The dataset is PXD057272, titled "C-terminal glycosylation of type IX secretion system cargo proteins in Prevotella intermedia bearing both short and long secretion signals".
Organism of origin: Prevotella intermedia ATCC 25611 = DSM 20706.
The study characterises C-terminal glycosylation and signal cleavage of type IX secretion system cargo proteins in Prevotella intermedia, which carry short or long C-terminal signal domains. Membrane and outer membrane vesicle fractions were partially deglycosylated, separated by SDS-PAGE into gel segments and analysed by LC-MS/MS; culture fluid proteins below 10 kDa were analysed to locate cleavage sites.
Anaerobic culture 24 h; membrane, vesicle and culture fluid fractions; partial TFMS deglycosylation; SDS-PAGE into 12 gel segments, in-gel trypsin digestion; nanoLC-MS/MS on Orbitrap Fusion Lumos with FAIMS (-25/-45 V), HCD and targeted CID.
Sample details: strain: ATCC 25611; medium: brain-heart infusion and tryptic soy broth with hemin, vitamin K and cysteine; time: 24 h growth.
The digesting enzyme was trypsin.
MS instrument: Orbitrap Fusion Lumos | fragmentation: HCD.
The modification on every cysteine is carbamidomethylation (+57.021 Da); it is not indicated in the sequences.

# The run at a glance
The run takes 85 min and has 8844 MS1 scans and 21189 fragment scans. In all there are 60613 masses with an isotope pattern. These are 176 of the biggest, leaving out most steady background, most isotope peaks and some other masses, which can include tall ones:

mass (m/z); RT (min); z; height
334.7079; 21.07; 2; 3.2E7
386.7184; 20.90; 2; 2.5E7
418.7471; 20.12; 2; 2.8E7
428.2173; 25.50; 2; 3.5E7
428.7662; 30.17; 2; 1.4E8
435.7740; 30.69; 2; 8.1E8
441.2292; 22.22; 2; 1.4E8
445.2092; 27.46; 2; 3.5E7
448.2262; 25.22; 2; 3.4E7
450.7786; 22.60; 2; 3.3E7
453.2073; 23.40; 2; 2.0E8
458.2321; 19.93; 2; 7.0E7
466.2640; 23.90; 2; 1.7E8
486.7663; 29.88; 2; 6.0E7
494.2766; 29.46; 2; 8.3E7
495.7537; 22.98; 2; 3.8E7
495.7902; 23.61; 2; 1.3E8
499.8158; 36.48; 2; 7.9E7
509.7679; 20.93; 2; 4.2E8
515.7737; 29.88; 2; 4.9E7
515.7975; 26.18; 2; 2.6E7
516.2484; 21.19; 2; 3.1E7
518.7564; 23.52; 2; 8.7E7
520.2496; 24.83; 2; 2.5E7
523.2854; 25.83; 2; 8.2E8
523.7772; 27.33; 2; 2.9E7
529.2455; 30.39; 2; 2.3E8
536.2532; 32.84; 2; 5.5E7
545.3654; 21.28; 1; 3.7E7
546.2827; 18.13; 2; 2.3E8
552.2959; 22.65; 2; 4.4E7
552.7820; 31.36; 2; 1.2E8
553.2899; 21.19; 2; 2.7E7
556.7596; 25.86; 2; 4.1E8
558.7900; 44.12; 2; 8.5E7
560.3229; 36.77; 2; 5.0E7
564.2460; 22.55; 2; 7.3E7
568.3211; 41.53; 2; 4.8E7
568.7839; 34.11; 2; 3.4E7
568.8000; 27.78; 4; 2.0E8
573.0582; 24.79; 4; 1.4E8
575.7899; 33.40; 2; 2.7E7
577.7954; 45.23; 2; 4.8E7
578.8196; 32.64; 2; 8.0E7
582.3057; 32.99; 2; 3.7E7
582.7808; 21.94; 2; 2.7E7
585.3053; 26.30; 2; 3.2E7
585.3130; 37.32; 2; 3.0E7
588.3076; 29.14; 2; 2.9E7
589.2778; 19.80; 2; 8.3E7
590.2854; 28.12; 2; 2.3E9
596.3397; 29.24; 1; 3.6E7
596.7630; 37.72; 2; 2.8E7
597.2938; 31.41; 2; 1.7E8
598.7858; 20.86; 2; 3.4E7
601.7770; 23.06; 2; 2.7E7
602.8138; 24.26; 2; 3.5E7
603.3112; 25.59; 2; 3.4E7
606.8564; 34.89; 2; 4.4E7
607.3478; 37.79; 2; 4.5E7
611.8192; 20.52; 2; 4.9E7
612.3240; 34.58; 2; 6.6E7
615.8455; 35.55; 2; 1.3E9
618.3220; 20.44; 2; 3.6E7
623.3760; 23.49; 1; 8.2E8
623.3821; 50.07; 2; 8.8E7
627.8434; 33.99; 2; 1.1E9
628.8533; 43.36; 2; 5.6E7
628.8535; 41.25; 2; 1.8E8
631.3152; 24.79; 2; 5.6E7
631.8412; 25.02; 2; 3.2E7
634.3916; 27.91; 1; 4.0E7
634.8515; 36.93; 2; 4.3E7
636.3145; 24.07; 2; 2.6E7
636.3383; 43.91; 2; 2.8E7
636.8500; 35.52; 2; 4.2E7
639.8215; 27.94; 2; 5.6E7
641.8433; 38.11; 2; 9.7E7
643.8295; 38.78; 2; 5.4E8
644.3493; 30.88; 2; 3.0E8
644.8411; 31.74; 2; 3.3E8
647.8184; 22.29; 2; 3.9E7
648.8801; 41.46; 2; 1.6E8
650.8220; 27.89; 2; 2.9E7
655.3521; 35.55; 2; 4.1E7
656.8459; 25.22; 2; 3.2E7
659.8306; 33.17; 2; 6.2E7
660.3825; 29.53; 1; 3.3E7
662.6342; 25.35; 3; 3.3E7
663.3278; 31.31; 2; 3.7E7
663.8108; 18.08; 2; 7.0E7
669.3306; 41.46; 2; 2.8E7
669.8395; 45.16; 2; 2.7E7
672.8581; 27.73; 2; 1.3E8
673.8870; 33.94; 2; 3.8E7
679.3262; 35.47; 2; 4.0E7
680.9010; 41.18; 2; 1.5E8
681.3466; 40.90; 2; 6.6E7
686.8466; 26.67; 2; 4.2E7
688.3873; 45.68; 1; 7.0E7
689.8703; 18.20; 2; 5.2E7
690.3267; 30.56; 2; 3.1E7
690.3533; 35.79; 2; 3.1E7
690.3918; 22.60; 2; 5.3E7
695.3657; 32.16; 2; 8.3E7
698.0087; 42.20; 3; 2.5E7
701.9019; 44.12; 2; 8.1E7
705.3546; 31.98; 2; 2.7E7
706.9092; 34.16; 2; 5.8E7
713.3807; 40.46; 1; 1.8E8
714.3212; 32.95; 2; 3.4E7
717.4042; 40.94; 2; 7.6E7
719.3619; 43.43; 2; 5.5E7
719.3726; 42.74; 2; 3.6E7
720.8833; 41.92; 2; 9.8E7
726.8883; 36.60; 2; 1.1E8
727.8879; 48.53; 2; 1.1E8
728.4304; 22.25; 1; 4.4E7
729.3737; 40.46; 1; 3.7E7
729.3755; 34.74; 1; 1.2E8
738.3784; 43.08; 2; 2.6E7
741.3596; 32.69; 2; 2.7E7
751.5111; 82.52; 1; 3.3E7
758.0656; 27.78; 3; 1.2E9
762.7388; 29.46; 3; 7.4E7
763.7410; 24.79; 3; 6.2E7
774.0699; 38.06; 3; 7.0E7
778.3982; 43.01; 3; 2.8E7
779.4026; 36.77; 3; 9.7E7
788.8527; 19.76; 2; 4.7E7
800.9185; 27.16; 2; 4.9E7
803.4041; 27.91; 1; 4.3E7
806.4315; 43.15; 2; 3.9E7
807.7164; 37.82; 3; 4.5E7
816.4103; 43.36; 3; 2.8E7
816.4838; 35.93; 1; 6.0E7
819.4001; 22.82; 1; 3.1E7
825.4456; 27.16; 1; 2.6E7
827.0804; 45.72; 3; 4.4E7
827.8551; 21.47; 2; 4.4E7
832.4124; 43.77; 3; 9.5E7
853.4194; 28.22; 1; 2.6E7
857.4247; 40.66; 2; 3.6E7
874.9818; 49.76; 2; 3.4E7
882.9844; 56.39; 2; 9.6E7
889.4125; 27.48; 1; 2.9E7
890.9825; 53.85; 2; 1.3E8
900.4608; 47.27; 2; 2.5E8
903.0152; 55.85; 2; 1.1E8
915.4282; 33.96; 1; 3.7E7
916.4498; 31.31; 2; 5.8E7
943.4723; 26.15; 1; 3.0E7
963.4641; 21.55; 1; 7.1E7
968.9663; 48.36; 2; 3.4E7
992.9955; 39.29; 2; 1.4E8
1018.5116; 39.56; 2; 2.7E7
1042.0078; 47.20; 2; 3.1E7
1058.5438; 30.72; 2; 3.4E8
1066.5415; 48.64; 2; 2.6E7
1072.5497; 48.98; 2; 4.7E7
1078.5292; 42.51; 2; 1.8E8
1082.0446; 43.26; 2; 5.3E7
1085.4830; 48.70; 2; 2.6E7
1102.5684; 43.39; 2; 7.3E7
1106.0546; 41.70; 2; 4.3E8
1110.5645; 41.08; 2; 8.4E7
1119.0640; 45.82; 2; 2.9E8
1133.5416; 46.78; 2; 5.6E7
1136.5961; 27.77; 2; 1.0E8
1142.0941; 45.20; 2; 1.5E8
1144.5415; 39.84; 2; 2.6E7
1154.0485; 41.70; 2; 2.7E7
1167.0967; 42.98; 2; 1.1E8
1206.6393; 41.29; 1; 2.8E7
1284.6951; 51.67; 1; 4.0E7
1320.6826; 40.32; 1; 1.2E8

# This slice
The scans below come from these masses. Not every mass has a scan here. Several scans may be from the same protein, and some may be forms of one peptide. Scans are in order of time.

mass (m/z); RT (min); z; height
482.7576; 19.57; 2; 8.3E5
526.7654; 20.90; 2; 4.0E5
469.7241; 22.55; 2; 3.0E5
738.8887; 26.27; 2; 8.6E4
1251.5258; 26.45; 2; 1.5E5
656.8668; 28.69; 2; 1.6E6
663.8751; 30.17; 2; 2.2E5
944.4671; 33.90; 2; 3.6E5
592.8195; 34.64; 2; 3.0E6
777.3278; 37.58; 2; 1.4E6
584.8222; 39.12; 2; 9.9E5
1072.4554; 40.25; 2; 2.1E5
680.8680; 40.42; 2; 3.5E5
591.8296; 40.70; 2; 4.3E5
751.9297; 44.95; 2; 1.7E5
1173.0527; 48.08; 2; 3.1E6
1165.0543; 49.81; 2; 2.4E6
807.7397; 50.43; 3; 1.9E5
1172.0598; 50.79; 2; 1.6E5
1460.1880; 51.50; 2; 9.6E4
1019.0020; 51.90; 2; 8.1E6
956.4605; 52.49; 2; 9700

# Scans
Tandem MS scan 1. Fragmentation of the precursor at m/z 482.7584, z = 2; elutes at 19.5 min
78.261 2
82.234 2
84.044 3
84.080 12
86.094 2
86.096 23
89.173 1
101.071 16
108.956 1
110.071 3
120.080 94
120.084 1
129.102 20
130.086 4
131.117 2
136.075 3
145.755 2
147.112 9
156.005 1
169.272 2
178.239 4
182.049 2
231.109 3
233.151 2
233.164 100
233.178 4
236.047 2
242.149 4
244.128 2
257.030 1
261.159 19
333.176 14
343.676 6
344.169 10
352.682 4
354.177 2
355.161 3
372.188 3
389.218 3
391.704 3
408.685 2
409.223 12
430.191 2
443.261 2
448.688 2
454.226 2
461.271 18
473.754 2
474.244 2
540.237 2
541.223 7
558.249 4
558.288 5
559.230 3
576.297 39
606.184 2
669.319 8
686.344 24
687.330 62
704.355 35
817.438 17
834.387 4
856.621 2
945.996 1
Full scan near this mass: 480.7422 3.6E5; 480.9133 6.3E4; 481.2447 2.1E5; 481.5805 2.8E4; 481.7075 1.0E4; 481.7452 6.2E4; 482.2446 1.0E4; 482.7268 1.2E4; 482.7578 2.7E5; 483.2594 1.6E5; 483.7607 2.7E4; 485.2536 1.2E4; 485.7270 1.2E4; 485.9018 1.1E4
Peak labels: [(84.044, "imm E-H2O"), (84.080, "imm K-NH3"), (86.096, "imm L/I"), (101.071, "imm Q"), (120.080, "imm F"), (129.102, "y(1)-H2O+"), (130.086, "y(1)-NH3+"), (147.112, "y(1)+"), (233.164, "a(2)+"), (242.149, "internal LQ"), (244.128, "internal DK"), (261.159, "b(2)+"), (333.176, "y(3)+"), (343.676, "y(6)-H2O++"), (344.169, "y(6)-NH3++"), (352.682, "y(6)++"), (372.188, "b(3)-NH3+"), (389.218, "b(3)+"), (409.223, "y(7)++"), (430.191, "internal DKGE"), (443.261, "y(4)-H2O+"), (461.271, "y(4)+"), (473.754, "precursor-H2O++"), (474.244, "precursor-NH3++"), (558.288, "y(5)-H2O+"), (576.297, "y(5)+"), (686.344, "y(6)-H2O+"), (687.330, "y(6)-NH3+"), (704.355, "y(6)+"), (817.438, "y(7)+")]
Interpretation: FLQDKGEK, probability 0.99
From: Thioredoxin reductase (trxB, A0A0T7AQ09)

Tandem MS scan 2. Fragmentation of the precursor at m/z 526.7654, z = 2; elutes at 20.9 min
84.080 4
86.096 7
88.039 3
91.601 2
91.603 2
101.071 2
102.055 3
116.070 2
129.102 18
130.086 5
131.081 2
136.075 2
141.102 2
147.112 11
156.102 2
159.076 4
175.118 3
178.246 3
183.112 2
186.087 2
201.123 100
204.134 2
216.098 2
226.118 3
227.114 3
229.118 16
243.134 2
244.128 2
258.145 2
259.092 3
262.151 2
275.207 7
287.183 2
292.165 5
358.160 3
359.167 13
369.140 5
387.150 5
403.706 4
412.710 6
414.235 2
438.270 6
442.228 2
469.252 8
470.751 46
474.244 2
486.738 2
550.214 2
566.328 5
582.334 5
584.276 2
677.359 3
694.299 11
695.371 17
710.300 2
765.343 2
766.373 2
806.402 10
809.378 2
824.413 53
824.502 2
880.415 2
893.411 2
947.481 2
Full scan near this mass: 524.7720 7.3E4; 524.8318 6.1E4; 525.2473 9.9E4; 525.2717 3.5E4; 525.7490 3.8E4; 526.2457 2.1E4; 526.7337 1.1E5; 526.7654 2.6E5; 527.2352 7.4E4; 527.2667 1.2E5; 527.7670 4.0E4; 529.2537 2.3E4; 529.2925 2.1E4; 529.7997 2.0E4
Peak labels: [(84.080, "imm K-NH3"), (86.096, "imm L/I"), (88.039, "a(1)+"), (101.071, "imm Q"), (102.055, "imm E"), (129.102, "y(1)-H2O+"), (130.086, "y(1)-NH3+"), (136.075, "imm Y"), (147.112, "y(1)+"), (201.123, "a(2)+"), (229.118, "b(2)+"), (243.134, "internal IE"), (259.092, "internal EE"), (275.207, "y(2)+"), (292.165, "internal YK"), (358.160, "b(3)+"), (369.140, "internal EEQ-H2O"), (387.150, "internal EEQ"), (403.706, "y(6)-H2O++"), (412.710, "y(6)++"), (438.270, "y(3)+"), (469.252, "y(7)++"), (550.214, "internal EEQY"), (566.328, "y(4)+"), (677.359, "y(5)-H2O+"), (695.371, "y(5)+"), (806.402, "y(6)-H2O+"), (824.413, "y(6)+")]
Interpretation: DIEEQYKK, probability 0.99
From: Uncharacterized protein (CLI71_11445, A0A2A6EJA8)

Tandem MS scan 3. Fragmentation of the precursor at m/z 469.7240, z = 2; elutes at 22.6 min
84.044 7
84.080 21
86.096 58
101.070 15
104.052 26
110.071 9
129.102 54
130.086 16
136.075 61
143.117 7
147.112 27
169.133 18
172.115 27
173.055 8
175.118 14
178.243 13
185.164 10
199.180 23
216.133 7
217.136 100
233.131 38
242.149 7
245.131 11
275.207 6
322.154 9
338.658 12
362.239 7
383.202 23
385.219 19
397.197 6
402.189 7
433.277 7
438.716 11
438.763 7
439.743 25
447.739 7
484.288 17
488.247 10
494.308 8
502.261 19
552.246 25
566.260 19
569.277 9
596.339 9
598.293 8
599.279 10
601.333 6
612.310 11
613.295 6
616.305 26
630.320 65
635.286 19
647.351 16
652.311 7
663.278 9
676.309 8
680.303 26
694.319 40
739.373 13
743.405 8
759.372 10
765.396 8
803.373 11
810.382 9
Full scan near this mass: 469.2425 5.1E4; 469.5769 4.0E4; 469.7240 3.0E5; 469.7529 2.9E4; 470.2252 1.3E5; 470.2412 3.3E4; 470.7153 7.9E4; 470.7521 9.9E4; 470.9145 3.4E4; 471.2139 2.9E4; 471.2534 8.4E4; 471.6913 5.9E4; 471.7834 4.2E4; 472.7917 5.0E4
Peak labels: none
Interpretation: no peptide assigned

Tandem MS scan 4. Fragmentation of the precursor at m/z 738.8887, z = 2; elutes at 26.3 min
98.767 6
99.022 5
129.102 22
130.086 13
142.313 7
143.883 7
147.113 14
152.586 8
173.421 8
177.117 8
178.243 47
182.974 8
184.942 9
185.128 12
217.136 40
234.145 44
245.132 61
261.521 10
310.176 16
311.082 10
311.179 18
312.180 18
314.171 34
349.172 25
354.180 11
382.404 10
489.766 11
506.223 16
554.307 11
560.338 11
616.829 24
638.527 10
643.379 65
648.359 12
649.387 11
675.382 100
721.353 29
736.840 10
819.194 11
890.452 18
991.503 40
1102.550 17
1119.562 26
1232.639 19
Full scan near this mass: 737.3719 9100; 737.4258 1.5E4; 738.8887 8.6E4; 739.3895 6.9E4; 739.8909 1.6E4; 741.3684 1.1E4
Peak labels: [(129.102, "y(1)-H2O+"), (130.086, "y(1)-NH3+"), (147.113, "y(1)+"), (217.136, "a(2)+"), (245.132, "b(2)+"), (560.338, "y(5)+"), (616.829, "y(11)++"), (890.452, "y(8)+"), (991.503, "y(9)+"), (1102.550, "b(10)+"), (1119.562, "y(10)+"), (1232.639, "y(11)+")]
Interpretation: MLLQTNTDGKVEK, probability 0.99
From: Uncharacterized protein (CLI71_11445, A0A2A6EJA8)

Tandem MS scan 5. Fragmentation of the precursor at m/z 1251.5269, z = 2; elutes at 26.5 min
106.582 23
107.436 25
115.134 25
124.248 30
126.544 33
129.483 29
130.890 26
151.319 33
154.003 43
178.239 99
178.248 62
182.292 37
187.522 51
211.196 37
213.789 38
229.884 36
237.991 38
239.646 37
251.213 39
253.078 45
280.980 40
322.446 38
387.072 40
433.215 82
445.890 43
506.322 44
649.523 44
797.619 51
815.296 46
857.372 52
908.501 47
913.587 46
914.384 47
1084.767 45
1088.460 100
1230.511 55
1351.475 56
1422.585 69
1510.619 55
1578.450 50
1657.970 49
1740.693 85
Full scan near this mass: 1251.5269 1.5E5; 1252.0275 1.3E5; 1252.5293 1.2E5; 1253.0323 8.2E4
Peak labels: none
Interpretation: none found

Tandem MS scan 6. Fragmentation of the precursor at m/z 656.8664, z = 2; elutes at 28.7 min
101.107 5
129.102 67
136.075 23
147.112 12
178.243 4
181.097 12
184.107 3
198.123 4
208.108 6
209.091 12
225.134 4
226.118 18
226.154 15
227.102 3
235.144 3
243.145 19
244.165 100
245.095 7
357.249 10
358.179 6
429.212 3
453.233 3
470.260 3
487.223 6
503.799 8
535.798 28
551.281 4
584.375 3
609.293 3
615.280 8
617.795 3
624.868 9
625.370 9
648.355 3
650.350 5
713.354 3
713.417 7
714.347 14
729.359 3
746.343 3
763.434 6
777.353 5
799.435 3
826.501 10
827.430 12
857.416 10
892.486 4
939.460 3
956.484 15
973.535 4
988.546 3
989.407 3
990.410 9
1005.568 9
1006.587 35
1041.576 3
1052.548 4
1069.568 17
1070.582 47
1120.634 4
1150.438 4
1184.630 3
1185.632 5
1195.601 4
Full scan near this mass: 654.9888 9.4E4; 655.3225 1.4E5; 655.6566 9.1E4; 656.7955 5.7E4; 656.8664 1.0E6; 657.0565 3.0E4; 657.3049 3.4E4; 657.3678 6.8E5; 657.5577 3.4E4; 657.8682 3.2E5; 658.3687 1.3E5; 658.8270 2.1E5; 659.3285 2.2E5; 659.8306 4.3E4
Peak labels: [(101.107, "a(1)+"), (129.102, "y(1)-H2O+"), (147.112, "y(1)+"), (225.134, "b(2)-H2O+"), (226.118, "b(2)-NH3+"), (226.154, "y(2)-H2O+"), (243.145, "b(2)+"), (244.165, "y(2)+"), (245.095, "internal PM[Oxidation]"), (357.249, "y(3)+"), (358.179, "internal PM[Oxidation]I"), (429.212, "b(7)++"), (470.260, "internal IEQV"), (487.223, "internal PM[Oxidation]IE"), (503.799, "y(9)-CH4SO++"), (535.798, "y(9)++"), (584.375, "y(5)+"), (615.280, "internal PM[Oxidation]IEQ"), (624.868, "precursor-CH4SO++"), (625.370, "precursor-CH4SO++ M+1"), (648.355, "precursor-NH3++"), (713.417, "y(6)+"), (714.347, "internal PM[Oxidation]IEQV"), (729.359, "b(6)+"), (826.501, "y(7)+"), (857.416, "b(7)+"), (892.486, "b(8)-CH4SO+"), (939.460, "b(8)-NH3+"), (956.484, "b(8)+"), (973.535, "y(8)+"), (1005.568, "b(9)-CH4SO+"), (1006.587, "y(9)-CH4SO+"), (1041.576, "a(9)+"), (1052.548, "b(9)-NH3+"), (1069.568, "b(9)+"), (1070.582, "y(9)+"), (1120.634, "y(10)-CH4SO+"), (1184.630, "y(10)+")]
Interpretation: KNPM[Oxidation]IEQVLPK, probability 0.99
From: Uncharacterized protein (CLI71_11445, A0A2A6EJA8)

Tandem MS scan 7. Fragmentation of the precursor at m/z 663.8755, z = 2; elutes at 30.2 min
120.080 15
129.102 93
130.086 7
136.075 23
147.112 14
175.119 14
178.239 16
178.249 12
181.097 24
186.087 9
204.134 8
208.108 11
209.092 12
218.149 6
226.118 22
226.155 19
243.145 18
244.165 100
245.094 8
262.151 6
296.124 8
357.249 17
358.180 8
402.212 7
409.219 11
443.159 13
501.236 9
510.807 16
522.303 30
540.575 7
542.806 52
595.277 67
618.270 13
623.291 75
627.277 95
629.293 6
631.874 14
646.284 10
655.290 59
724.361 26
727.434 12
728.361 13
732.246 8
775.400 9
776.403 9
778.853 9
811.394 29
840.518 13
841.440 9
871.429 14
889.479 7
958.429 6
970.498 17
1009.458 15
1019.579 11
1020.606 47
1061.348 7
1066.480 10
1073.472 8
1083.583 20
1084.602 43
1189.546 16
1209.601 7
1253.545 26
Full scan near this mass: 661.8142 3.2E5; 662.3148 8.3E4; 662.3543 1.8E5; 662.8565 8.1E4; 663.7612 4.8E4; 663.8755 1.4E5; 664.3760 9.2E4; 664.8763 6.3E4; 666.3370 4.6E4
Relative to scan 6, the neutral mass is about 14.02 Da heavier. Recurring here: scan 6's b(2)+, y(1)+, y(2)+ and y(3)+. Moved by the same mass: that scan's b(7)+ to 871.429, b(8)+ to 970.498, b(9)+ to 1083.583, y(6)+ to 727.434, y(7)+ to 840.518.
Peak labels: [(129.102, "y(1)-H2O+"), (130.086, "y(1)-NH3+"), (147.112, "y(1)+"), (226.118, "b(2)-NH3+"), (226.155, "y(2)-H2O+"), (243.145, "b(2)+"), (244.165, "y(2)+"), (357.249, "y(3)+"), (358.180, "internal PM[Oxidation]I"), (501.236, "internal PM[Oxidation]IE[Methyl]"), (510.807, "y(9)-CH4SO++"), (542.806, "y(9)++"), (629.293, "internal PM[Oxidation]IE[Methyl]Q"), (631.874, "precursor-CH4SO++"), (727.434, "y(6)+"), (728.361, "internal PM[Oxidation]IE[Methyl]QV"), (840.518, "y(7)+"), (871.429, "b(7)+"), (970.498, "b(8)+"), (1019.579, "b(9)-CH4SO+"), (1020.606, "y(9)-CH4SO+"), (1083.583, "b(9)+"), (1084.602, "y(9)+")]
Interpretation: KNPM[Oxidation]IE[Methyl]QVLPK, probability 0.85
From: Uncharacterized protein (CLI71_11445, A0A2A6EJA8)

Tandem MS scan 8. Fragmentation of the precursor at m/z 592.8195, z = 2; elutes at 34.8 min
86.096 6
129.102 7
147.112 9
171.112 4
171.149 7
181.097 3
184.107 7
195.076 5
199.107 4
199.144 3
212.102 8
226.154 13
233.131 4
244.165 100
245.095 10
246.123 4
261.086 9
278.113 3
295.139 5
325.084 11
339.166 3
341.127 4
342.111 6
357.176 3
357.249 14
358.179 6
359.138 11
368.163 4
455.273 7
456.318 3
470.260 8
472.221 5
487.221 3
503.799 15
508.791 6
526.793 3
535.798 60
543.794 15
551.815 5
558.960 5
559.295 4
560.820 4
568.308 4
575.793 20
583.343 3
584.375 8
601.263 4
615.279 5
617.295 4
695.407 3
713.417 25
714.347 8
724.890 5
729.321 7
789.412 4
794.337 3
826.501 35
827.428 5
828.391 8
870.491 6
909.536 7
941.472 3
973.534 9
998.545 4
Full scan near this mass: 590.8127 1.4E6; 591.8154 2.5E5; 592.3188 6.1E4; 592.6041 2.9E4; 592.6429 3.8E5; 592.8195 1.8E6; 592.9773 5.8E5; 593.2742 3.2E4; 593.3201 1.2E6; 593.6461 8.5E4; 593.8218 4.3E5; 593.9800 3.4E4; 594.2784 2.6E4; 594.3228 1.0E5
Against scan 6, this peptide measures about 128.09 Da lighter. Recurring here: that scan's y(1)+, y(2)+, y(3)+, y(5)+, y(6)+, y(7)+, y(8)+ and y(9)++. Shifted by that mass: scan 6's b(6)+ to 601.263 (b(5)+ here), b(7)+ to 729.321 (b(6)+ here), b(8)+ to 828.391 (b(7)+ here), b(9)+ to 941.472 (b(8)+ here).
Peak labels: [(86.096, "imm L/I"), (129.102, "y(1)-H2O+"), (147.112, "y(1)+"), (184.107, "a(2)+"), (195.076, "b(2)-NH3+"), (212.102, "b(2)+"), (226.154, "y(2)-H2O+"), (244.165, "y(2)+"), (245.095, "internal PM[Oxidation]"), (295.139, "b(3)-CH4SO+"), (339.166, "internal EQV-H2O"), (341.127, "b(3)-H2O+"), (342.111, "b(3)-NH3+"), (357.176, "internal EQV"), (357.249, "y(3)+"), (358.179, "internal PM[Oxidation]I"), (359.138, "b(3)+"), (456.318, "y(4)+"), (470.260, "internal IEQV"), (472.221, "b(4)+"), (487.221, "internal PM[Oxidation]IE"), (503.799, "y(9)-CH4SO++"), (526.793, "y(9)-H2O++"), (535.798, "y(9)++"), (560.820, "precursor-CH4SO++"), (584.375, "y(5)+"), (601.263, "b(5)+"), (615.279, "internal PM[Oxidation]IEQ"), (695.407, "y(6)-H2O+"), (713.417, "y(6)+"), (714.347, "internal PM[Oxidation]IEQV"), (729.321, "b(6)+"), (826.501, "y(7)+"), (828.391, "b(7)+"), (909.536, "y(8)-CH4SO+"), (941.472, "b(8)+"), (973.534, "y(8)+")]
Interpretation: NPM[Oxidation]IEQVLPK, probability 0.99
From: Uncharacterized protein (CLI71_11445, A0A2A6EJA8)

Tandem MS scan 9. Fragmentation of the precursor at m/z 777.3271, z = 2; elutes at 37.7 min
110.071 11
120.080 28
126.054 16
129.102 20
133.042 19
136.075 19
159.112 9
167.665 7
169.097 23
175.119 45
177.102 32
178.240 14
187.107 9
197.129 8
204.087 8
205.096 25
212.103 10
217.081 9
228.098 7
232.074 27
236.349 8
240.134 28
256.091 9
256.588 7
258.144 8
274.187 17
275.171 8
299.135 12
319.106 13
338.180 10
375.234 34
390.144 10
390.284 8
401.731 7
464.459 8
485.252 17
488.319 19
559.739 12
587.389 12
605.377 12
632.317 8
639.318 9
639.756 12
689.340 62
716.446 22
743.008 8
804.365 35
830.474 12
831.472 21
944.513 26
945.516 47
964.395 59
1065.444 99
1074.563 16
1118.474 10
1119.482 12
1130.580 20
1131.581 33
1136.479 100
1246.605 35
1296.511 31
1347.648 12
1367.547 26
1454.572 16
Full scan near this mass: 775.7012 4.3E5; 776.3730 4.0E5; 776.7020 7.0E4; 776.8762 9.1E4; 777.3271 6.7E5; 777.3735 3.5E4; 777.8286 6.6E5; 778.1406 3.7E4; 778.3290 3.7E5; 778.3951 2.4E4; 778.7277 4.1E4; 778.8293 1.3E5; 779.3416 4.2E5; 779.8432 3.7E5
Peak labels: [(120.080, "imm F"), (133.042, "imm C(cam)"), (136.075, "imm Y"), (159.112, "a(2)+"), (169.097, "b(2)-H2O+"), (175.119, "y(1)+"), (177.102, "internal GF-CO"), (187.107, "b(2)+"), (205.096, "internal GF"), (232.074, "internal AC"), (240.134, "b(3)-H2O+"), (258.144, "b(3)+"), (319.106, "internal SAC"), (338.180, "y(2)+"), (390.144, "internal SACA"), (485.252, "y(3)+"), (559.739, "y(9)-H2O++"), (632.317, "y(4)+"), (639.756, "y(10)-H2O++"), (689.340, "y(5)+"), (804.365, "y(6)+"), (964.395, "y(7)+"), (1065.444, "y(8)+"), (1118.474, "y(9)-H2O+"), (1119.482, "y(9)-H2O+ M+1"), (1136.479, "y(9)+"), (1296.511, "y(10)+"), (1367.547, "y(11)+"), (1454.572, "y(12)+")]
Interpretation: VSACATCDGFFYR, probability 0.99
From: Thioredoxin reductase (trxB, A0A0T7AQ09)

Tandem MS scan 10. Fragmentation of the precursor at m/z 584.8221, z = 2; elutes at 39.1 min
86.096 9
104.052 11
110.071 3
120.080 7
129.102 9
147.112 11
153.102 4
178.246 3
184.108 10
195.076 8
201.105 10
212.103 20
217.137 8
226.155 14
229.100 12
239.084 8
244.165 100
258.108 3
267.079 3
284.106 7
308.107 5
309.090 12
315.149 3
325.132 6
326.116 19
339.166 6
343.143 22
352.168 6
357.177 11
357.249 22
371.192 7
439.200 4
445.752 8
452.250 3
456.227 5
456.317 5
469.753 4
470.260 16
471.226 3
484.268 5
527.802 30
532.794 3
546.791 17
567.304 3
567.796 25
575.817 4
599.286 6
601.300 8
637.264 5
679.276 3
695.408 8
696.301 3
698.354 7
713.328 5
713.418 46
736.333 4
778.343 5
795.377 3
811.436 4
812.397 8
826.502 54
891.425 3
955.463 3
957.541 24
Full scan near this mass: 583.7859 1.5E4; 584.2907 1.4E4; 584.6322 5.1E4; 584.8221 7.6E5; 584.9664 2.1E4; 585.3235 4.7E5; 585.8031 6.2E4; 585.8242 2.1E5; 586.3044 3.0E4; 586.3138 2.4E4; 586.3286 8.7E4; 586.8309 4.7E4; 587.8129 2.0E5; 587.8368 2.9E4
Compared with scan 8, the neutral mass is about 15.99 Da lighter. Recurring here: that scan's b(2)+, y(1)+, y(2)+, y(3)+, y(4)+, y(6)+ and y(7)+. Shifted by that mass: that scan's b(3)+ to 343.143, b(4)+ to 456.227, b(6)+ to 713.328, b(7)+ to 812.397, y(8)+ to 957.541.
Peak labels: [(86.096, "imm L/I"), (104.052, "imm M"), (129.102, "y(1)-H2O+"), (147.112, "y(1)+"), (184.108, "a(2)+"), (195.076, "b(2)-NH3+"), (201.105, "internal PM-CO"), (212.103, "b(2)+"), (226.155, "y(2)-H2O+"), (229.100, "internal PM"), (244.165, "y(2)+"), (258.108, "internal EQ"), (315.149, "a(3)+"), (325.132, "b(3)-H2O+"), (326.116, "b(3)-NH3+"), (339.166, "internal EQV-H2O"), (343.143, "b(3)+"), (357.177, "internal EQV"), (357.249, "y(3)+"), (371.192, "internal IEQ"), (439.200, "b(4)-NH3+"), (456.227, "b(4)+"), (456.317, "y(4)+"), (470.260, "internal IEQV"), (471.226, "internal PMIE"), (527.802, "y(9)++"), (575.817, "precursor-H2O++"), (599.286, "internal PMIEQ"), (695.408, "y(6)-H2O+"), (696.301, "b(6)-NH3+"), (698.354, "internal PMIEQV"), (713.328, "b(6)+"), (713.418, "y(6)+"), (812.397, "b(7)+"), (826.502, "y(7)+"), (957.541, "y(8)+")]
Interpretation: NPMIEQVLPK, probability 0.99
From: Uncharacterized protein (CLI71_11445, A0A2A6EJA8)

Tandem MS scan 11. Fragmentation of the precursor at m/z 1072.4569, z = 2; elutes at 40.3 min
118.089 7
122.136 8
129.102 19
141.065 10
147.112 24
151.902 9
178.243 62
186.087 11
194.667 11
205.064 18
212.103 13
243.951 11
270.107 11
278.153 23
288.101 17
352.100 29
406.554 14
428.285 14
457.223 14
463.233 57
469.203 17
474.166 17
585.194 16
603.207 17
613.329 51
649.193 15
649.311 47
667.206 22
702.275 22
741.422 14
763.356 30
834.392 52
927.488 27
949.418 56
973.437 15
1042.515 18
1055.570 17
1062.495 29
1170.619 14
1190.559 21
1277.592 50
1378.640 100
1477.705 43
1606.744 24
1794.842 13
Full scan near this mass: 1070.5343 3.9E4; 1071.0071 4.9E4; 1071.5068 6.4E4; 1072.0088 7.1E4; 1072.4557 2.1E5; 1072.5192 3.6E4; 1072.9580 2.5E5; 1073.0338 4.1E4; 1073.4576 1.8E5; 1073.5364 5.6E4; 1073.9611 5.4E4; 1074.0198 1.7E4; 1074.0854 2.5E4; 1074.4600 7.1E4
Peak labels: [(129.102, "y(1)-H2O+"), (141.065, "b(2)-CH4SO+"), (147.112, "y(1)+"), (186.087, "internal AN"), (205.064, "b(2)+"), (278.153, "y(2)+"), (288.101, "b(3)-CH4SO+"), (352.100, "b(3)+"), (463.233, "y(4)+"), (474.166, "b(5)-CH4SO+"), (603.207, "b(6)-CH4SO+"), (649.193, "b(6)-H2O+"), (649.311, "y(5)+"), (667.206, "b(6)+"), (702.275, "b(7)-CH4SO+"), (763.356, "y(6)+"), (834.392, "y(7)+"), (949.418, "y(8)+"), (1062.495, "y(9)+"), (1190.559, "y(10)+"), (1277.592, "y(11)+"), (1378.640, "y(12)+"), (1477.705, "y(13)+"), (1606.744, "y(14)+")]
Interpretation: M[Oxidation]GM[Oxidation]GEEVTSQIDANWGQMK, probability 0.99
From: Uncharacterized protein (CLI71_11445, A0A2A6EJA8)

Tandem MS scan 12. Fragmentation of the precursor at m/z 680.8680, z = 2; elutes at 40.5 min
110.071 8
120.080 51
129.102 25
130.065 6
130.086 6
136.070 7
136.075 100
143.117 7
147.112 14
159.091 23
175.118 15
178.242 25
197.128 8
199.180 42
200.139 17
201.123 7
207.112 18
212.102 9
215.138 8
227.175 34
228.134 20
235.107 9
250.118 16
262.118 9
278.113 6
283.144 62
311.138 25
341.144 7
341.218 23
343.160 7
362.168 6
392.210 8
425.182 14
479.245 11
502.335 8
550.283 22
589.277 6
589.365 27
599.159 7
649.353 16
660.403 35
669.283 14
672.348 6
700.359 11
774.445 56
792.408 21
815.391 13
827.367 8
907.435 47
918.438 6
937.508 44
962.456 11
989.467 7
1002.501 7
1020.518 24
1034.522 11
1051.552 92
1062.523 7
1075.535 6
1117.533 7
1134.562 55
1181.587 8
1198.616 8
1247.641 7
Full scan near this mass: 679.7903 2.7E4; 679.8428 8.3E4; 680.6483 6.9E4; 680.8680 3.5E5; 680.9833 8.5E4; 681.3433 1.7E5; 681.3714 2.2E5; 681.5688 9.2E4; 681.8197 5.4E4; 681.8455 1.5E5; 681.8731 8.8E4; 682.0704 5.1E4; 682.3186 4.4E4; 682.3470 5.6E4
Peak labels: [(129.102, "y(1)-H2O+"), (130.086, "y(1)-NH3+"), (147.112, "y(1)+"), (199.180, "a(2)+"), (227.175, "b(2)+"), (341.218, "b(3)+"), (343.160, "internal NLD"), (392.210, "y(4)+"), (479.245, "y(5)+"), (550.283, "y(6)+"), (649.353, "y(7)+"), (672.348, "precursor-NH3++"), (792.408, "y(8)+"), (907.435, "y(9)+"), (1002.501, "y(10)-H2O+"), (1020.518, "y(10)+"), (1117.533, "y(11)-NH3+"), (1134.562, "y(11)+"), (1247.641, "y(12)+")]
Interpretation: ILNLDE[Methyl]VASTGSK, probability 0.90
From: Uncharacterized protein (CLI71_11445, A0A2A6EJA8)

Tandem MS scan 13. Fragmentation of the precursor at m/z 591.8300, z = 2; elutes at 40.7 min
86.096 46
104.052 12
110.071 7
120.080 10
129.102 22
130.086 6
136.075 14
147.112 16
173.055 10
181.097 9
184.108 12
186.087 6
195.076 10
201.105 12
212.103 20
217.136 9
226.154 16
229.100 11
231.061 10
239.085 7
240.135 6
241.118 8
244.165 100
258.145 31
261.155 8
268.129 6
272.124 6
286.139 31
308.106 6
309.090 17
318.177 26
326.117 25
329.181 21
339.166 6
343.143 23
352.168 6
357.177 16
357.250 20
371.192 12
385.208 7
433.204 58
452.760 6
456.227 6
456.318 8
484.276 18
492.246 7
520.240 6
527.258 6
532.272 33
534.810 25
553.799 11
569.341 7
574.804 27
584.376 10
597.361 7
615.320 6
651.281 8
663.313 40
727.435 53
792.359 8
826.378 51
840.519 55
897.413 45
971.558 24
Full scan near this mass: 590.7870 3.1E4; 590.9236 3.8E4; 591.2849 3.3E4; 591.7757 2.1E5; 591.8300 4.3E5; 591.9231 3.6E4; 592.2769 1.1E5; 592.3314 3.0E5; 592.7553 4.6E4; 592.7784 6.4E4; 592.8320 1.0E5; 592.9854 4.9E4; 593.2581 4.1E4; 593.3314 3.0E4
Against scan 10, this peptide measures about 14.02 Da heavier. Shared peaks include scan 10's b(2)+, b(3)+, b(4)+, y(1)+, y(2)+, y(3)+ and y(4)+. Shifted by that mass, divided by the ion's charge: scan 10's y(6)+ to 727.435, y(7)+ to 840.519, y(8)+ to 971.558, y(9)++ to 534.810.
Peak labels: [(86.096, "imm L/I"), (104.052, "imm M"), (129.102, "y(1)-H2O+"), (130.086, "y(1)-NH3+"), (147.112, "y(1)+"), (184.108, "a(2)+"), (195.076, "b(2)-NH3+"), (201.105, "internal PM-CO"), (212.103, "b(2)+"), (226.154, "y(2)-H2O+"), (229.100, "internal PM"), (244.165, "y(2)+"), (272.124, "internal E[Methyl]Q"), (326.117, "b(3)-NH3+"), (343.143, "b(3)+"), (357.250, "y(3)+"), (371.192, "internal E[Methyl]QV"), (385.208, "internal IE[Methyl]Q"), (456.227, "b(4)+"), (456.318, "y(4)+"), (484.276, "internal IE[Methyl]QV"), (534.810, "y(9)++"), (584.376, "y(5)+"), (727.435, "y(6)+"), (840.519, "y(7)+"), (971.558, "y(8)+")]
Interpretation: NPMIE[Methyl]QVLPK, probability 0.90
From: Uncharacterized protein (CLI71_11445, A0A2A6EJA8)

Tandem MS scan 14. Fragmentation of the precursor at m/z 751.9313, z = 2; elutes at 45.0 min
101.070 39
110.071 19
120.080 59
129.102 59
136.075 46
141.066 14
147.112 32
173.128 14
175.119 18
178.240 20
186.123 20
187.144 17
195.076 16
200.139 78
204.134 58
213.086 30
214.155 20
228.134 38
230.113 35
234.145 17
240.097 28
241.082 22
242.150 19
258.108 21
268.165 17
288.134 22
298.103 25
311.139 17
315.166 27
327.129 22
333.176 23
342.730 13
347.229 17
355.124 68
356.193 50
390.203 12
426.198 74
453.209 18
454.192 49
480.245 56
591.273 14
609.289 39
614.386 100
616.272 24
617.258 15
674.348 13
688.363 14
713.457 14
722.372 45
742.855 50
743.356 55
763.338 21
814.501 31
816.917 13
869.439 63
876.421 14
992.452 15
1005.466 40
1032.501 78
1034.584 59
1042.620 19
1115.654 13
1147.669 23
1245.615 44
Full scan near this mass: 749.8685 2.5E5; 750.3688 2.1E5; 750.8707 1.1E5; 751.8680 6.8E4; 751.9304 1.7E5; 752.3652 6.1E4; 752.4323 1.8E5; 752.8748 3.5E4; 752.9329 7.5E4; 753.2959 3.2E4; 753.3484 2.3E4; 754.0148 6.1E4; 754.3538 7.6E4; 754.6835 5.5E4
Peak labels: none
Interpretation: no confident match

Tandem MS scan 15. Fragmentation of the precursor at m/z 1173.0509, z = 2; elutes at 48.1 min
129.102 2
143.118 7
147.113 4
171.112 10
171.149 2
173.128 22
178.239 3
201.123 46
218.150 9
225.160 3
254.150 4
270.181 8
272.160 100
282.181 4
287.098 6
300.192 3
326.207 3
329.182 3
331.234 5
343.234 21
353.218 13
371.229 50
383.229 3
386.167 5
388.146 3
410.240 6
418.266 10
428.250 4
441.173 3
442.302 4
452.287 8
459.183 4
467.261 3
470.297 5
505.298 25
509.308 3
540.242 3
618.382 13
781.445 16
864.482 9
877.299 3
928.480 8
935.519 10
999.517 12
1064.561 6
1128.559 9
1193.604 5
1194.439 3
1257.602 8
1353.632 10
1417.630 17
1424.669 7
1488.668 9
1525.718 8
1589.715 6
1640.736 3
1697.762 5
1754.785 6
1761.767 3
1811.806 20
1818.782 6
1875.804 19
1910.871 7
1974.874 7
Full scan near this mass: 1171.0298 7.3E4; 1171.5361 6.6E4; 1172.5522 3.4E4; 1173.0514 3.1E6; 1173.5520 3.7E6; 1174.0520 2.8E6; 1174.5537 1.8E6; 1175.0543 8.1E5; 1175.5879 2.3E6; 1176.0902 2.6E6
Peak labels: [(129.102, "y(1)-H2O+"), (143.118, "internal VA-CO"), (147.113, "y(1)+"), (171.112, "internal VA"), (173.128, "a(2)+"), (201.123, "b(2)+"), (218.150, "y(2)+"), (254.150, "b(3)-H2O+"), (270.181, "internal VAV"), (272.160, "b(3)+"), (287.098, "internal GGGD"), (331.234, "y(3)+"), (343.234, "a(4)+"), (353.218, "b(4)-H2O+"), (371.229, "b(4)+"), (418.266, "y(4)+"), (442.302, "a(5)+"), (452.287, "b(5)-H2O+"), (470.297, "b(5)+"), (505.298, "y(5)+"), (509.308, "b(6)-H2O+"), (618.382, "y(6)+"), (781.445, "y(7)+"), (864.482, "y(8)-CH4SO+"), (928.480, "b(11)+"), (935.519, "y(9)-CH4SO+"), (999.517, "y(9)+"), (1064.561, "y(10)-CH4SO+"), (1128.559, "y(10)+"), (1193.604, "y(11)-CH4SO+"), (1257.602, "y(11)+"), (1353.632, "y(12)-CH4SO+"), (1417.630, "b(15)+"), (1424.669, "y(13)-CH4SO+"), (1488.668, "y(13)+"), (1525.718, "y(14)-CH4SO+"), (1589.715, "y(14)+"), (1640.736, "y(15)-CH4SO+"), (1697.762, "y(16)-CH4SO+"), (1754.785, "y(17)-CH4SO+"), (1761.767, "y(16)+"), (1811.806, "y(18)-CH4SO+"), (1818.782, "y(17)+"), (1875.804, "y(18)+"), (1910.871, "y(19)-CH4SO+"), (1974.874, "y(19)+")]
Interpretation: TVAVVGGGDTACEEAM[Oxidation]YLSSLAK, probability 0.99
From: Thioredoxin reductase (trxB, A0A0T7AQ09)

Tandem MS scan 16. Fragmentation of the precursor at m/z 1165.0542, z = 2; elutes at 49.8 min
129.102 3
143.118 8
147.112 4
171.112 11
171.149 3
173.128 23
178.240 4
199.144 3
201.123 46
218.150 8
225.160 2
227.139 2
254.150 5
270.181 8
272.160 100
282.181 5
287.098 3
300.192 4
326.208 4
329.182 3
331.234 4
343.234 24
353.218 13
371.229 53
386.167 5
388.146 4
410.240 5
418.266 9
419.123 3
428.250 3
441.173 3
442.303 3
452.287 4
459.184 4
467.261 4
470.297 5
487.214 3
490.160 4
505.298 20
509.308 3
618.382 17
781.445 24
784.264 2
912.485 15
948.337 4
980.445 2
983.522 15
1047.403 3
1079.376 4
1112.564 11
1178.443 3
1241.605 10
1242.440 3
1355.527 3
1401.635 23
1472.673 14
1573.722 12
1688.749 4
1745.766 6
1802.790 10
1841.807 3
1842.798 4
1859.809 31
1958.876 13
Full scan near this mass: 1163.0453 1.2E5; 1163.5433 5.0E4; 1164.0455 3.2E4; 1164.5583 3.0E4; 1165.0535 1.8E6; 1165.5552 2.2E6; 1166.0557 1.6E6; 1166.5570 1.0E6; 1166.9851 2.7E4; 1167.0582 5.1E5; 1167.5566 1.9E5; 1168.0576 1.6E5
Compared with scan 15, the neutral mass is about 15.99 Da lighter. Recurring here: that scan's b(5)+, y(1)+, y(2)+, y(3)+, y(4)+, y(5)+, y(6)+ and y(7)+. Shifted by that mass: that scan's y(9)+ to 983.522, y(10)+ to 1112.564, y(11)+ to 1241.605, y(13)+ to 1472.673, y(14)+ to 1573.722.
Peak labels: [(129.102, "y(1)-H2O+"), (143.118, "internal VA-CO"), (147.112, "y(1)+"), (171.112, "internal VA"), (171.149, "internal VV-CO"), (173.128, "a(2)+"), (199.144, "internal VV"), (201.123, "b(2)+"), (218.150, "y(2)+"), (254.150, "b(3)-H2O+"), (270.181, "internal VAV"), (272.160, "b(3)+"), (287.098, "internal GGGD"), (331.234, "y(3)+"), (343.234, "a(4)+"), (353.218, "b(4)-H2O+"), (371.229, "b(4)+"), (418.266, "y(4)+"), (419.123, "internal CEE"), (442.303, "a(5)+"), (452.287, "b(5)-H2O+"), (470.297, "b(5)+"), (490.160, "internal ACEE"), (505.298, "y(5)+"), (509.308, "b(6)-H2O+"), (618.382, "y(6)+"), (781.445, "y(7)+"), (912.485, "y(8)+"), (983.522, "y(9)+"), (1112.564, "y(10)+"), (1241.605, "y(11)+"), (1401.635, "y(12)+"), (1472.673, "y(13)+"), (1573.722, "y(14)+"), (1688.749, "y(15)+"), (1745.766, "y(16)+"), (1802.790, "y(17)+"), (1841.807, "y(18)-H2O+"), (1842.798, "y(18)-NH3+"), (1859.809, "y(18)+"), (1958.876, "y(19)+")]
Interpretation: TVAVVGGGDTACEEAMYLSSLAK, probability 0.99
From: Thioredoxin reductase (trxB, A0A0T7AQ09)

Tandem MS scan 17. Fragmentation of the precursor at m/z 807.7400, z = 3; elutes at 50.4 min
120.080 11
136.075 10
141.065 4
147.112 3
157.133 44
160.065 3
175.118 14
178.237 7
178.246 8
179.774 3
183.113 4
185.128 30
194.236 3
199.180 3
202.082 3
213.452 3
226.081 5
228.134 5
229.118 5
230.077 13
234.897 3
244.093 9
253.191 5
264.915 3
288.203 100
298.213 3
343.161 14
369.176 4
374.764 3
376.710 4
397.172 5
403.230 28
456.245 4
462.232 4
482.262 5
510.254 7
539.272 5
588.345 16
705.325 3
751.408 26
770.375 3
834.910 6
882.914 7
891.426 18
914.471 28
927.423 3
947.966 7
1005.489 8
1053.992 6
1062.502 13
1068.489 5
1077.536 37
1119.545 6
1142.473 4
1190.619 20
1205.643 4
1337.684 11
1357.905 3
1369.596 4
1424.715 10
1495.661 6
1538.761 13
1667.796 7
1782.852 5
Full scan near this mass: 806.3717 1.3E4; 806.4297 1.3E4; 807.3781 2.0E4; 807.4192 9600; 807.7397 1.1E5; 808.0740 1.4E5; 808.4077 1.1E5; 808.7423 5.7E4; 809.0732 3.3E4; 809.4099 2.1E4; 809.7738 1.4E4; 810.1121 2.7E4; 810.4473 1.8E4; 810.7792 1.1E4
Peak labels: [(120.080, "imm F"), (136.075, "imm Y"), (157.133, "a(2)+"), (175.118, "y(1)+"), (185.128, "b(2)+"), (202.082, "internal NS"), (226.081, "internal NE-H2O"), (228.134, "internal NL"), (229.118, "internal ID"), (230.077, "internal DN"), (244.093, "internal NE"), (288.203, "y(2)+"), (298.213, "b(3)+"), (343.161, "internal IDN"), (403.230, "y(3)+"), (456.245, "internal LIDN"), (462.232, "internal NSFL"), (510.254, "b(5)-NH3+"), (539.272, "y(8)++"), (588.345, "y(5)+"), (751.408, "y(6)+"), (882.914, "y(14)-NH3++"), (891.426, "y(14)++"), (914.471, "y(7)+"), (947.966, "y(15)++"), (1053.992, "y(17)-NH3++"), (1062.502, "y(17)++"), (1077.536, "y(8)+"), (1190.619, "y(9)+"), (1337.684, "y(10)+"), (1424.715, "y(11)+"), (1538.761, "y(12)+"), (1667.796, "y(13)+")]
Interpretation: ALIDNLNENSFLYYYGKDLR, probability 0.99
From: a variant or close relative of Uncharacterized protein (CLI71_11445, A0A2A6EJA8)

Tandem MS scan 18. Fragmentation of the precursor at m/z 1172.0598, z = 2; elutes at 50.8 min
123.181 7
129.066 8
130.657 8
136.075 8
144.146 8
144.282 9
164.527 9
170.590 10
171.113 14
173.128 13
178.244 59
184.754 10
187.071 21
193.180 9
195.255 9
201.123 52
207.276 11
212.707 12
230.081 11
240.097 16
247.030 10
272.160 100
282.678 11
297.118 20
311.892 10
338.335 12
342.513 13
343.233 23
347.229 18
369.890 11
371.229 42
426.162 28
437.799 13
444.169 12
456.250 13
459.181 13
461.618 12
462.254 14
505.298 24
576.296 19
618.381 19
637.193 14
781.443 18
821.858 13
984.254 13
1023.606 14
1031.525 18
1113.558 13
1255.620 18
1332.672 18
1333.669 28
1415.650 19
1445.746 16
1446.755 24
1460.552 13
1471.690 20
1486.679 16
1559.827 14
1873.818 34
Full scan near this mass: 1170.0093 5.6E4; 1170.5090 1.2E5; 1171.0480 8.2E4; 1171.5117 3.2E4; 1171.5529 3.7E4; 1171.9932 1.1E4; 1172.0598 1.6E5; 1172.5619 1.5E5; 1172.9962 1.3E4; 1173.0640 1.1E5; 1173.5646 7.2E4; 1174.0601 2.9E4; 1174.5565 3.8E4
Peak labels: [(136.075, "imm Y"), (173.128, "a(2)+"), (201.123, "b(2)+"), (272.160, "b(3)+"), (343.233, "a(4)+"), (371.229, "b(4)+"), (505.298, "y(5)+"), (618.381, "y(6)+"), (781.443, "y(7)+"), (1255.620, "y(11)+"), (1415.650, "y(12)+"), (1486.679, "y(13)+"), (1873.818, "y(18)+")]
Interpretation: TVAVVGGGDTACE[Methyl]EAMYLSSLAK, probability 0.20; TVAVVGGGDTACEE[Methyl]AMYLSSLAK, probability 0.20
The peaks do not settle the modification site.
From: Thioredoxin reductase (trxB, A0A0T7AQ09), if the peptide is right

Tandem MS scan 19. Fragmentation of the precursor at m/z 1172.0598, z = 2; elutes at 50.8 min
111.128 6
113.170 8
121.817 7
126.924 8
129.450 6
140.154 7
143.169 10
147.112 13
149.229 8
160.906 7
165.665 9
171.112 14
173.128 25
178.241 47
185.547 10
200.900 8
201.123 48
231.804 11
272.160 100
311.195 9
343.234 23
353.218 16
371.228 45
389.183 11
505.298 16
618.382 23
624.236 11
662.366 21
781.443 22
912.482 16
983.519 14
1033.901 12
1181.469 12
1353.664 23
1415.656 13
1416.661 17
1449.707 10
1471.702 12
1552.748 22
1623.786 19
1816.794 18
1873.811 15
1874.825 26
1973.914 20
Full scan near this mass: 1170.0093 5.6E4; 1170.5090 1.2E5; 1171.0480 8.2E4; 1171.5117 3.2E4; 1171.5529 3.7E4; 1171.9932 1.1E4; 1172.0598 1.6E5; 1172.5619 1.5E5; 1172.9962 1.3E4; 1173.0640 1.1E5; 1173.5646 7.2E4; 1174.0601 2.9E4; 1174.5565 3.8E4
Peak labels: [(147.112, "y(1)+"), (171.112, "internal VA"), (173.128, "a(2)+"), (201.123, "b(2)+"), (272.160, "b(3)+"), (343.234, "a(4)+"), (353.218, "b(4)-H2O+"), (371.228, "b(4)+"), (505.298, "y(5)+"), (618.382, "y(6)+"), (781.443, "y(7)+"), (912.482, "y(8)+"), (983.519, "y(9)+"), (1415.656, "y(12)+"), (1416.661, "y(12)+ M+1"), (1816.794, "y(17)+"), (1873.811, "y(18)+"), (1874.825, "y(18)+ M+1")]
Interpretation: TVAVVGGGDTACE[Methyl]EAMYLSSLAK, probability 0.45; TVAVVGGGDTACEE[Methyl]AMYLSSLAK, probability 0.45
The peaks do not settle the modification site.
From: Thioredoxin reductase (trxB, A0A0T7AQ09)

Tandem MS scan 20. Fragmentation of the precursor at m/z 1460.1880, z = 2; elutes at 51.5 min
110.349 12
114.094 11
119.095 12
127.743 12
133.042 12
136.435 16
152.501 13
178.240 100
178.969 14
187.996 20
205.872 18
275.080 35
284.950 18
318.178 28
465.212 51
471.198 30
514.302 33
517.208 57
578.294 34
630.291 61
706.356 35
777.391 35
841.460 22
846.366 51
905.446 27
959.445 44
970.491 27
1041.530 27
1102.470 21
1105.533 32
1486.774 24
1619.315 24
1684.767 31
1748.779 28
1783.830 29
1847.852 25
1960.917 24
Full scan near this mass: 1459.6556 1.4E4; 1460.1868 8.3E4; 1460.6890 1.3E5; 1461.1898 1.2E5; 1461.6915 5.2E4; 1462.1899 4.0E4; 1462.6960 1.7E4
Peak labels: none
Interpretation: unassigned

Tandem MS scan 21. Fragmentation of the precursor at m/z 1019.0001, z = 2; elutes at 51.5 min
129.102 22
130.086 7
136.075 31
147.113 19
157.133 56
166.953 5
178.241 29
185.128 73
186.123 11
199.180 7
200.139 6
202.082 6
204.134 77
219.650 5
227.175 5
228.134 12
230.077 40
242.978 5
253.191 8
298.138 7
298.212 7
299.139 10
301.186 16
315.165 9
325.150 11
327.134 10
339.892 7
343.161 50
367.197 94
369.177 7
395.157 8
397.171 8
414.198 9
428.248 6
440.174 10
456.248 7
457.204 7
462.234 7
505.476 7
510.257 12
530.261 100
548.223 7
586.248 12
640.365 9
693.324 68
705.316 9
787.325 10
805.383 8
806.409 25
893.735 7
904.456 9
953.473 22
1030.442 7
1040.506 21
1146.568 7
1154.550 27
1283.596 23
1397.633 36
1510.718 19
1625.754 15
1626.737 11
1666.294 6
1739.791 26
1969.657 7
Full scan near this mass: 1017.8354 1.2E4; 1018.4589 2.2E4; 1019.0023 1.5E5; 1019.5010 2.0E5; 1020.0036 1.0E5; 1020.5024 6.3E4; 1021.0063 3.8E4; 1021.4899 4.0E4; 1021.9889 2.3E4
Compared with scan 17, this peptide measures about 384.21 Da lighter. Shared peaks include scan 17's b(2)+ and b(3)+. Moved by the same mass: scan 17's y(5)+ to 204.134 (y(2)+ here), y(6)+ to 367.197 (y(3)+ here), y(7)+ to 530.261 (y(4)+ here), y(8)+ to 693.324 (y(5)+ here), y(9)+ to 806.409 (y(6)+ here).
Peak labels: [(129.102, "y(1)-H2O+"), (130.086, "y(1)-NH3+"), (136.075, "imm Y"), (147.113, "y(1)+"), (157.133, "a(2)+"), (185.128, "b(2)+"), (186.123, "y(2)-H2O+"), (199.180, "internal LI-CO"), (200.139, "internal NL-CO"), (202.082, "internal NS"), (204.134, "y(2)+"), (227.175, "internal LI"), (228.134, "internal NL"), (230.077, "internal DN"), (298.212, "b(3)+"), (299.139, "internal YY-CO"), (327.134, "internal YY"), (343.161, "internal IDN"), (367.197, "y(3)+"), (456.248, "internal LIDN"), (457.204, "internal DNLN"), (462.234, "internal NSFL"), (510.257, "b(5)-NH3+"), (530.261, "y(4)+"), (640.365, "b(6)+"), (693.324, "y(5)+"), (806.409, "y(6)+"), (953.473, "y(7)+"), (1040.506, "y(8)+"), (1154.550, "y(9)+"), (1283.596, "y(10)+"), (1397.633, "y(11)+"), (1510.718, "y(12)+"), (1739.791, "y(14)+")]
Interpretation: ALIDNLNENSFLYYYGK, probability 0.99
From: Uncharacterized protein (CLI71_11445, A0A2A6EJA8)

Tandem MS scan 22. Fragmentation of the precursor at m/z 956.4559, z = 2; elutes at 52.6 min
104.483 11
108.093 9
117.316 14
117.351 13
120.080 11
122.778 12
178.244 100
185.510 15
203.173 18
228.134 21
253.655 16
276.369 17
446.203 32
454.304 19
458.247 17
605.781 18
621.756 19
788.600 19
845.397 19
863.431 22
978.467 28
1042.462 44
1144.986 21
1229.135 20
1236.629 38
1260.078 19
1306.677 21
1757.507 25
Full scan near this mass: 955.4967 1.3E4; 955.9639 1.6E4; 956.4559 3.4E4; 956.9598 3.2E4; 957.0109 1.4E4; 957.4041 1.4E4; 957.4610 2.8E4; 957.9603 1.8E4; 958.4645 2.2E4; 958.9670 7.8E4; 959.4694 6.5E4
Peak labels: none
Interpretation: unidentified

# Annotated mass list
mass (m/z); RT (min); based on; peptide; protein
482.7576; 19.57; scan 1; FLQDKGEK; trxB
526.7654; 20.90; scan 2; DIEEQYKK; Uncharacterized protein (A0A2A6EJA8)
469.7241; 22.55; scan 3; unlabelled; -
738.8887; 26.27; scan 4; MLLQTNTDGKVEK; Uncharacterized protein (A0A2A6EJA8)
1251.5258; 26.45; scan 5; unlabelled; -
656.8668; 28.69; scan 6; KNPM[Oxidation]IEQVLPK; Uncharacterized protein (A0A2A6EJA8)
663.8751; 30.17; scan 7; KNPM[Oxidation]IE[Methyl]QVLPK; Uncharacterized protein (A0A2A6EJA8)
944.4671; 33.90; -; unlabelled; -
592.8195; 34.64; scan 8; NPM[Oxidation]IEQVLPK; Uncharacterized protein (A0A2A6EJA8)
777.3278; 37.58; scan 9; VSACATCDGFFYR; trxB
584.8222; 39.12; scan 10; NPMIEQVLPK; Uncharacterized protein (A0A2A6EJA8)
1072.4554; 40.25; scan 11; M[Oxidation]GM[Oxidation]GEEVTSQIDANWGQMK; Uncharacterized protein (A0A2A6EJA8)
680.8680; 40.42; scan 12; ILNLDE[Methyl]VASTGSK; Uncharacterized protein (A0A2A6EJA8)
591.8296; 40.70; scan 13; NPMIE[Methyl]QVLPK; Uncharacterized protein (A0A2A6EJA8)
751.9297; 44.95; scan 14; unlabelled; -
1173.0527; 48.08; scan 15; TVAVVGGGDTACEEAM[Oxidation]YLSSLAK; trxB
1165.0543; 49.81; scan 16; TVAVVGGGDTACEEAMYLSSLAK; trxB
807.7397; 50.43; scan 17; ALIDNLNENSFLYYYGKDLR; a variant or close relative of Uncharacterized protein (A0A2A6EJA8)
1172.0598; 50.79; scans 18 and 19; TVAVVGGGDTACE[Methyl]EAMYLSSLAK (site uncertain); trxB
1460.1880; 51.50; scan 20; unlabelled; -
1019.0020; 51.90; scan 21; ALIDNLNENSFLYYYGK; Uncharacterized protein (A0A2A6EJA8)
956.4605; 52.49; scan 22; unlabelled; -

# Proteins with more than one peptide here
- Scans 1, 9, 15, 16 and 19: 3 peptides of Thioredoxin reductase (trxB, A0A0T7AQ09). These scans cover residues 131-143, 146-168 and 306-313 of its 313 residues. Scan 18 may belong here too.
- Scans 2, 4, 6, 7, 8, 10, 11, 12, 13, 17 and 21: 8 peptides of Uncharacterized protein (CLI71_11445, A0A2A6EJA8) or of its close relatives.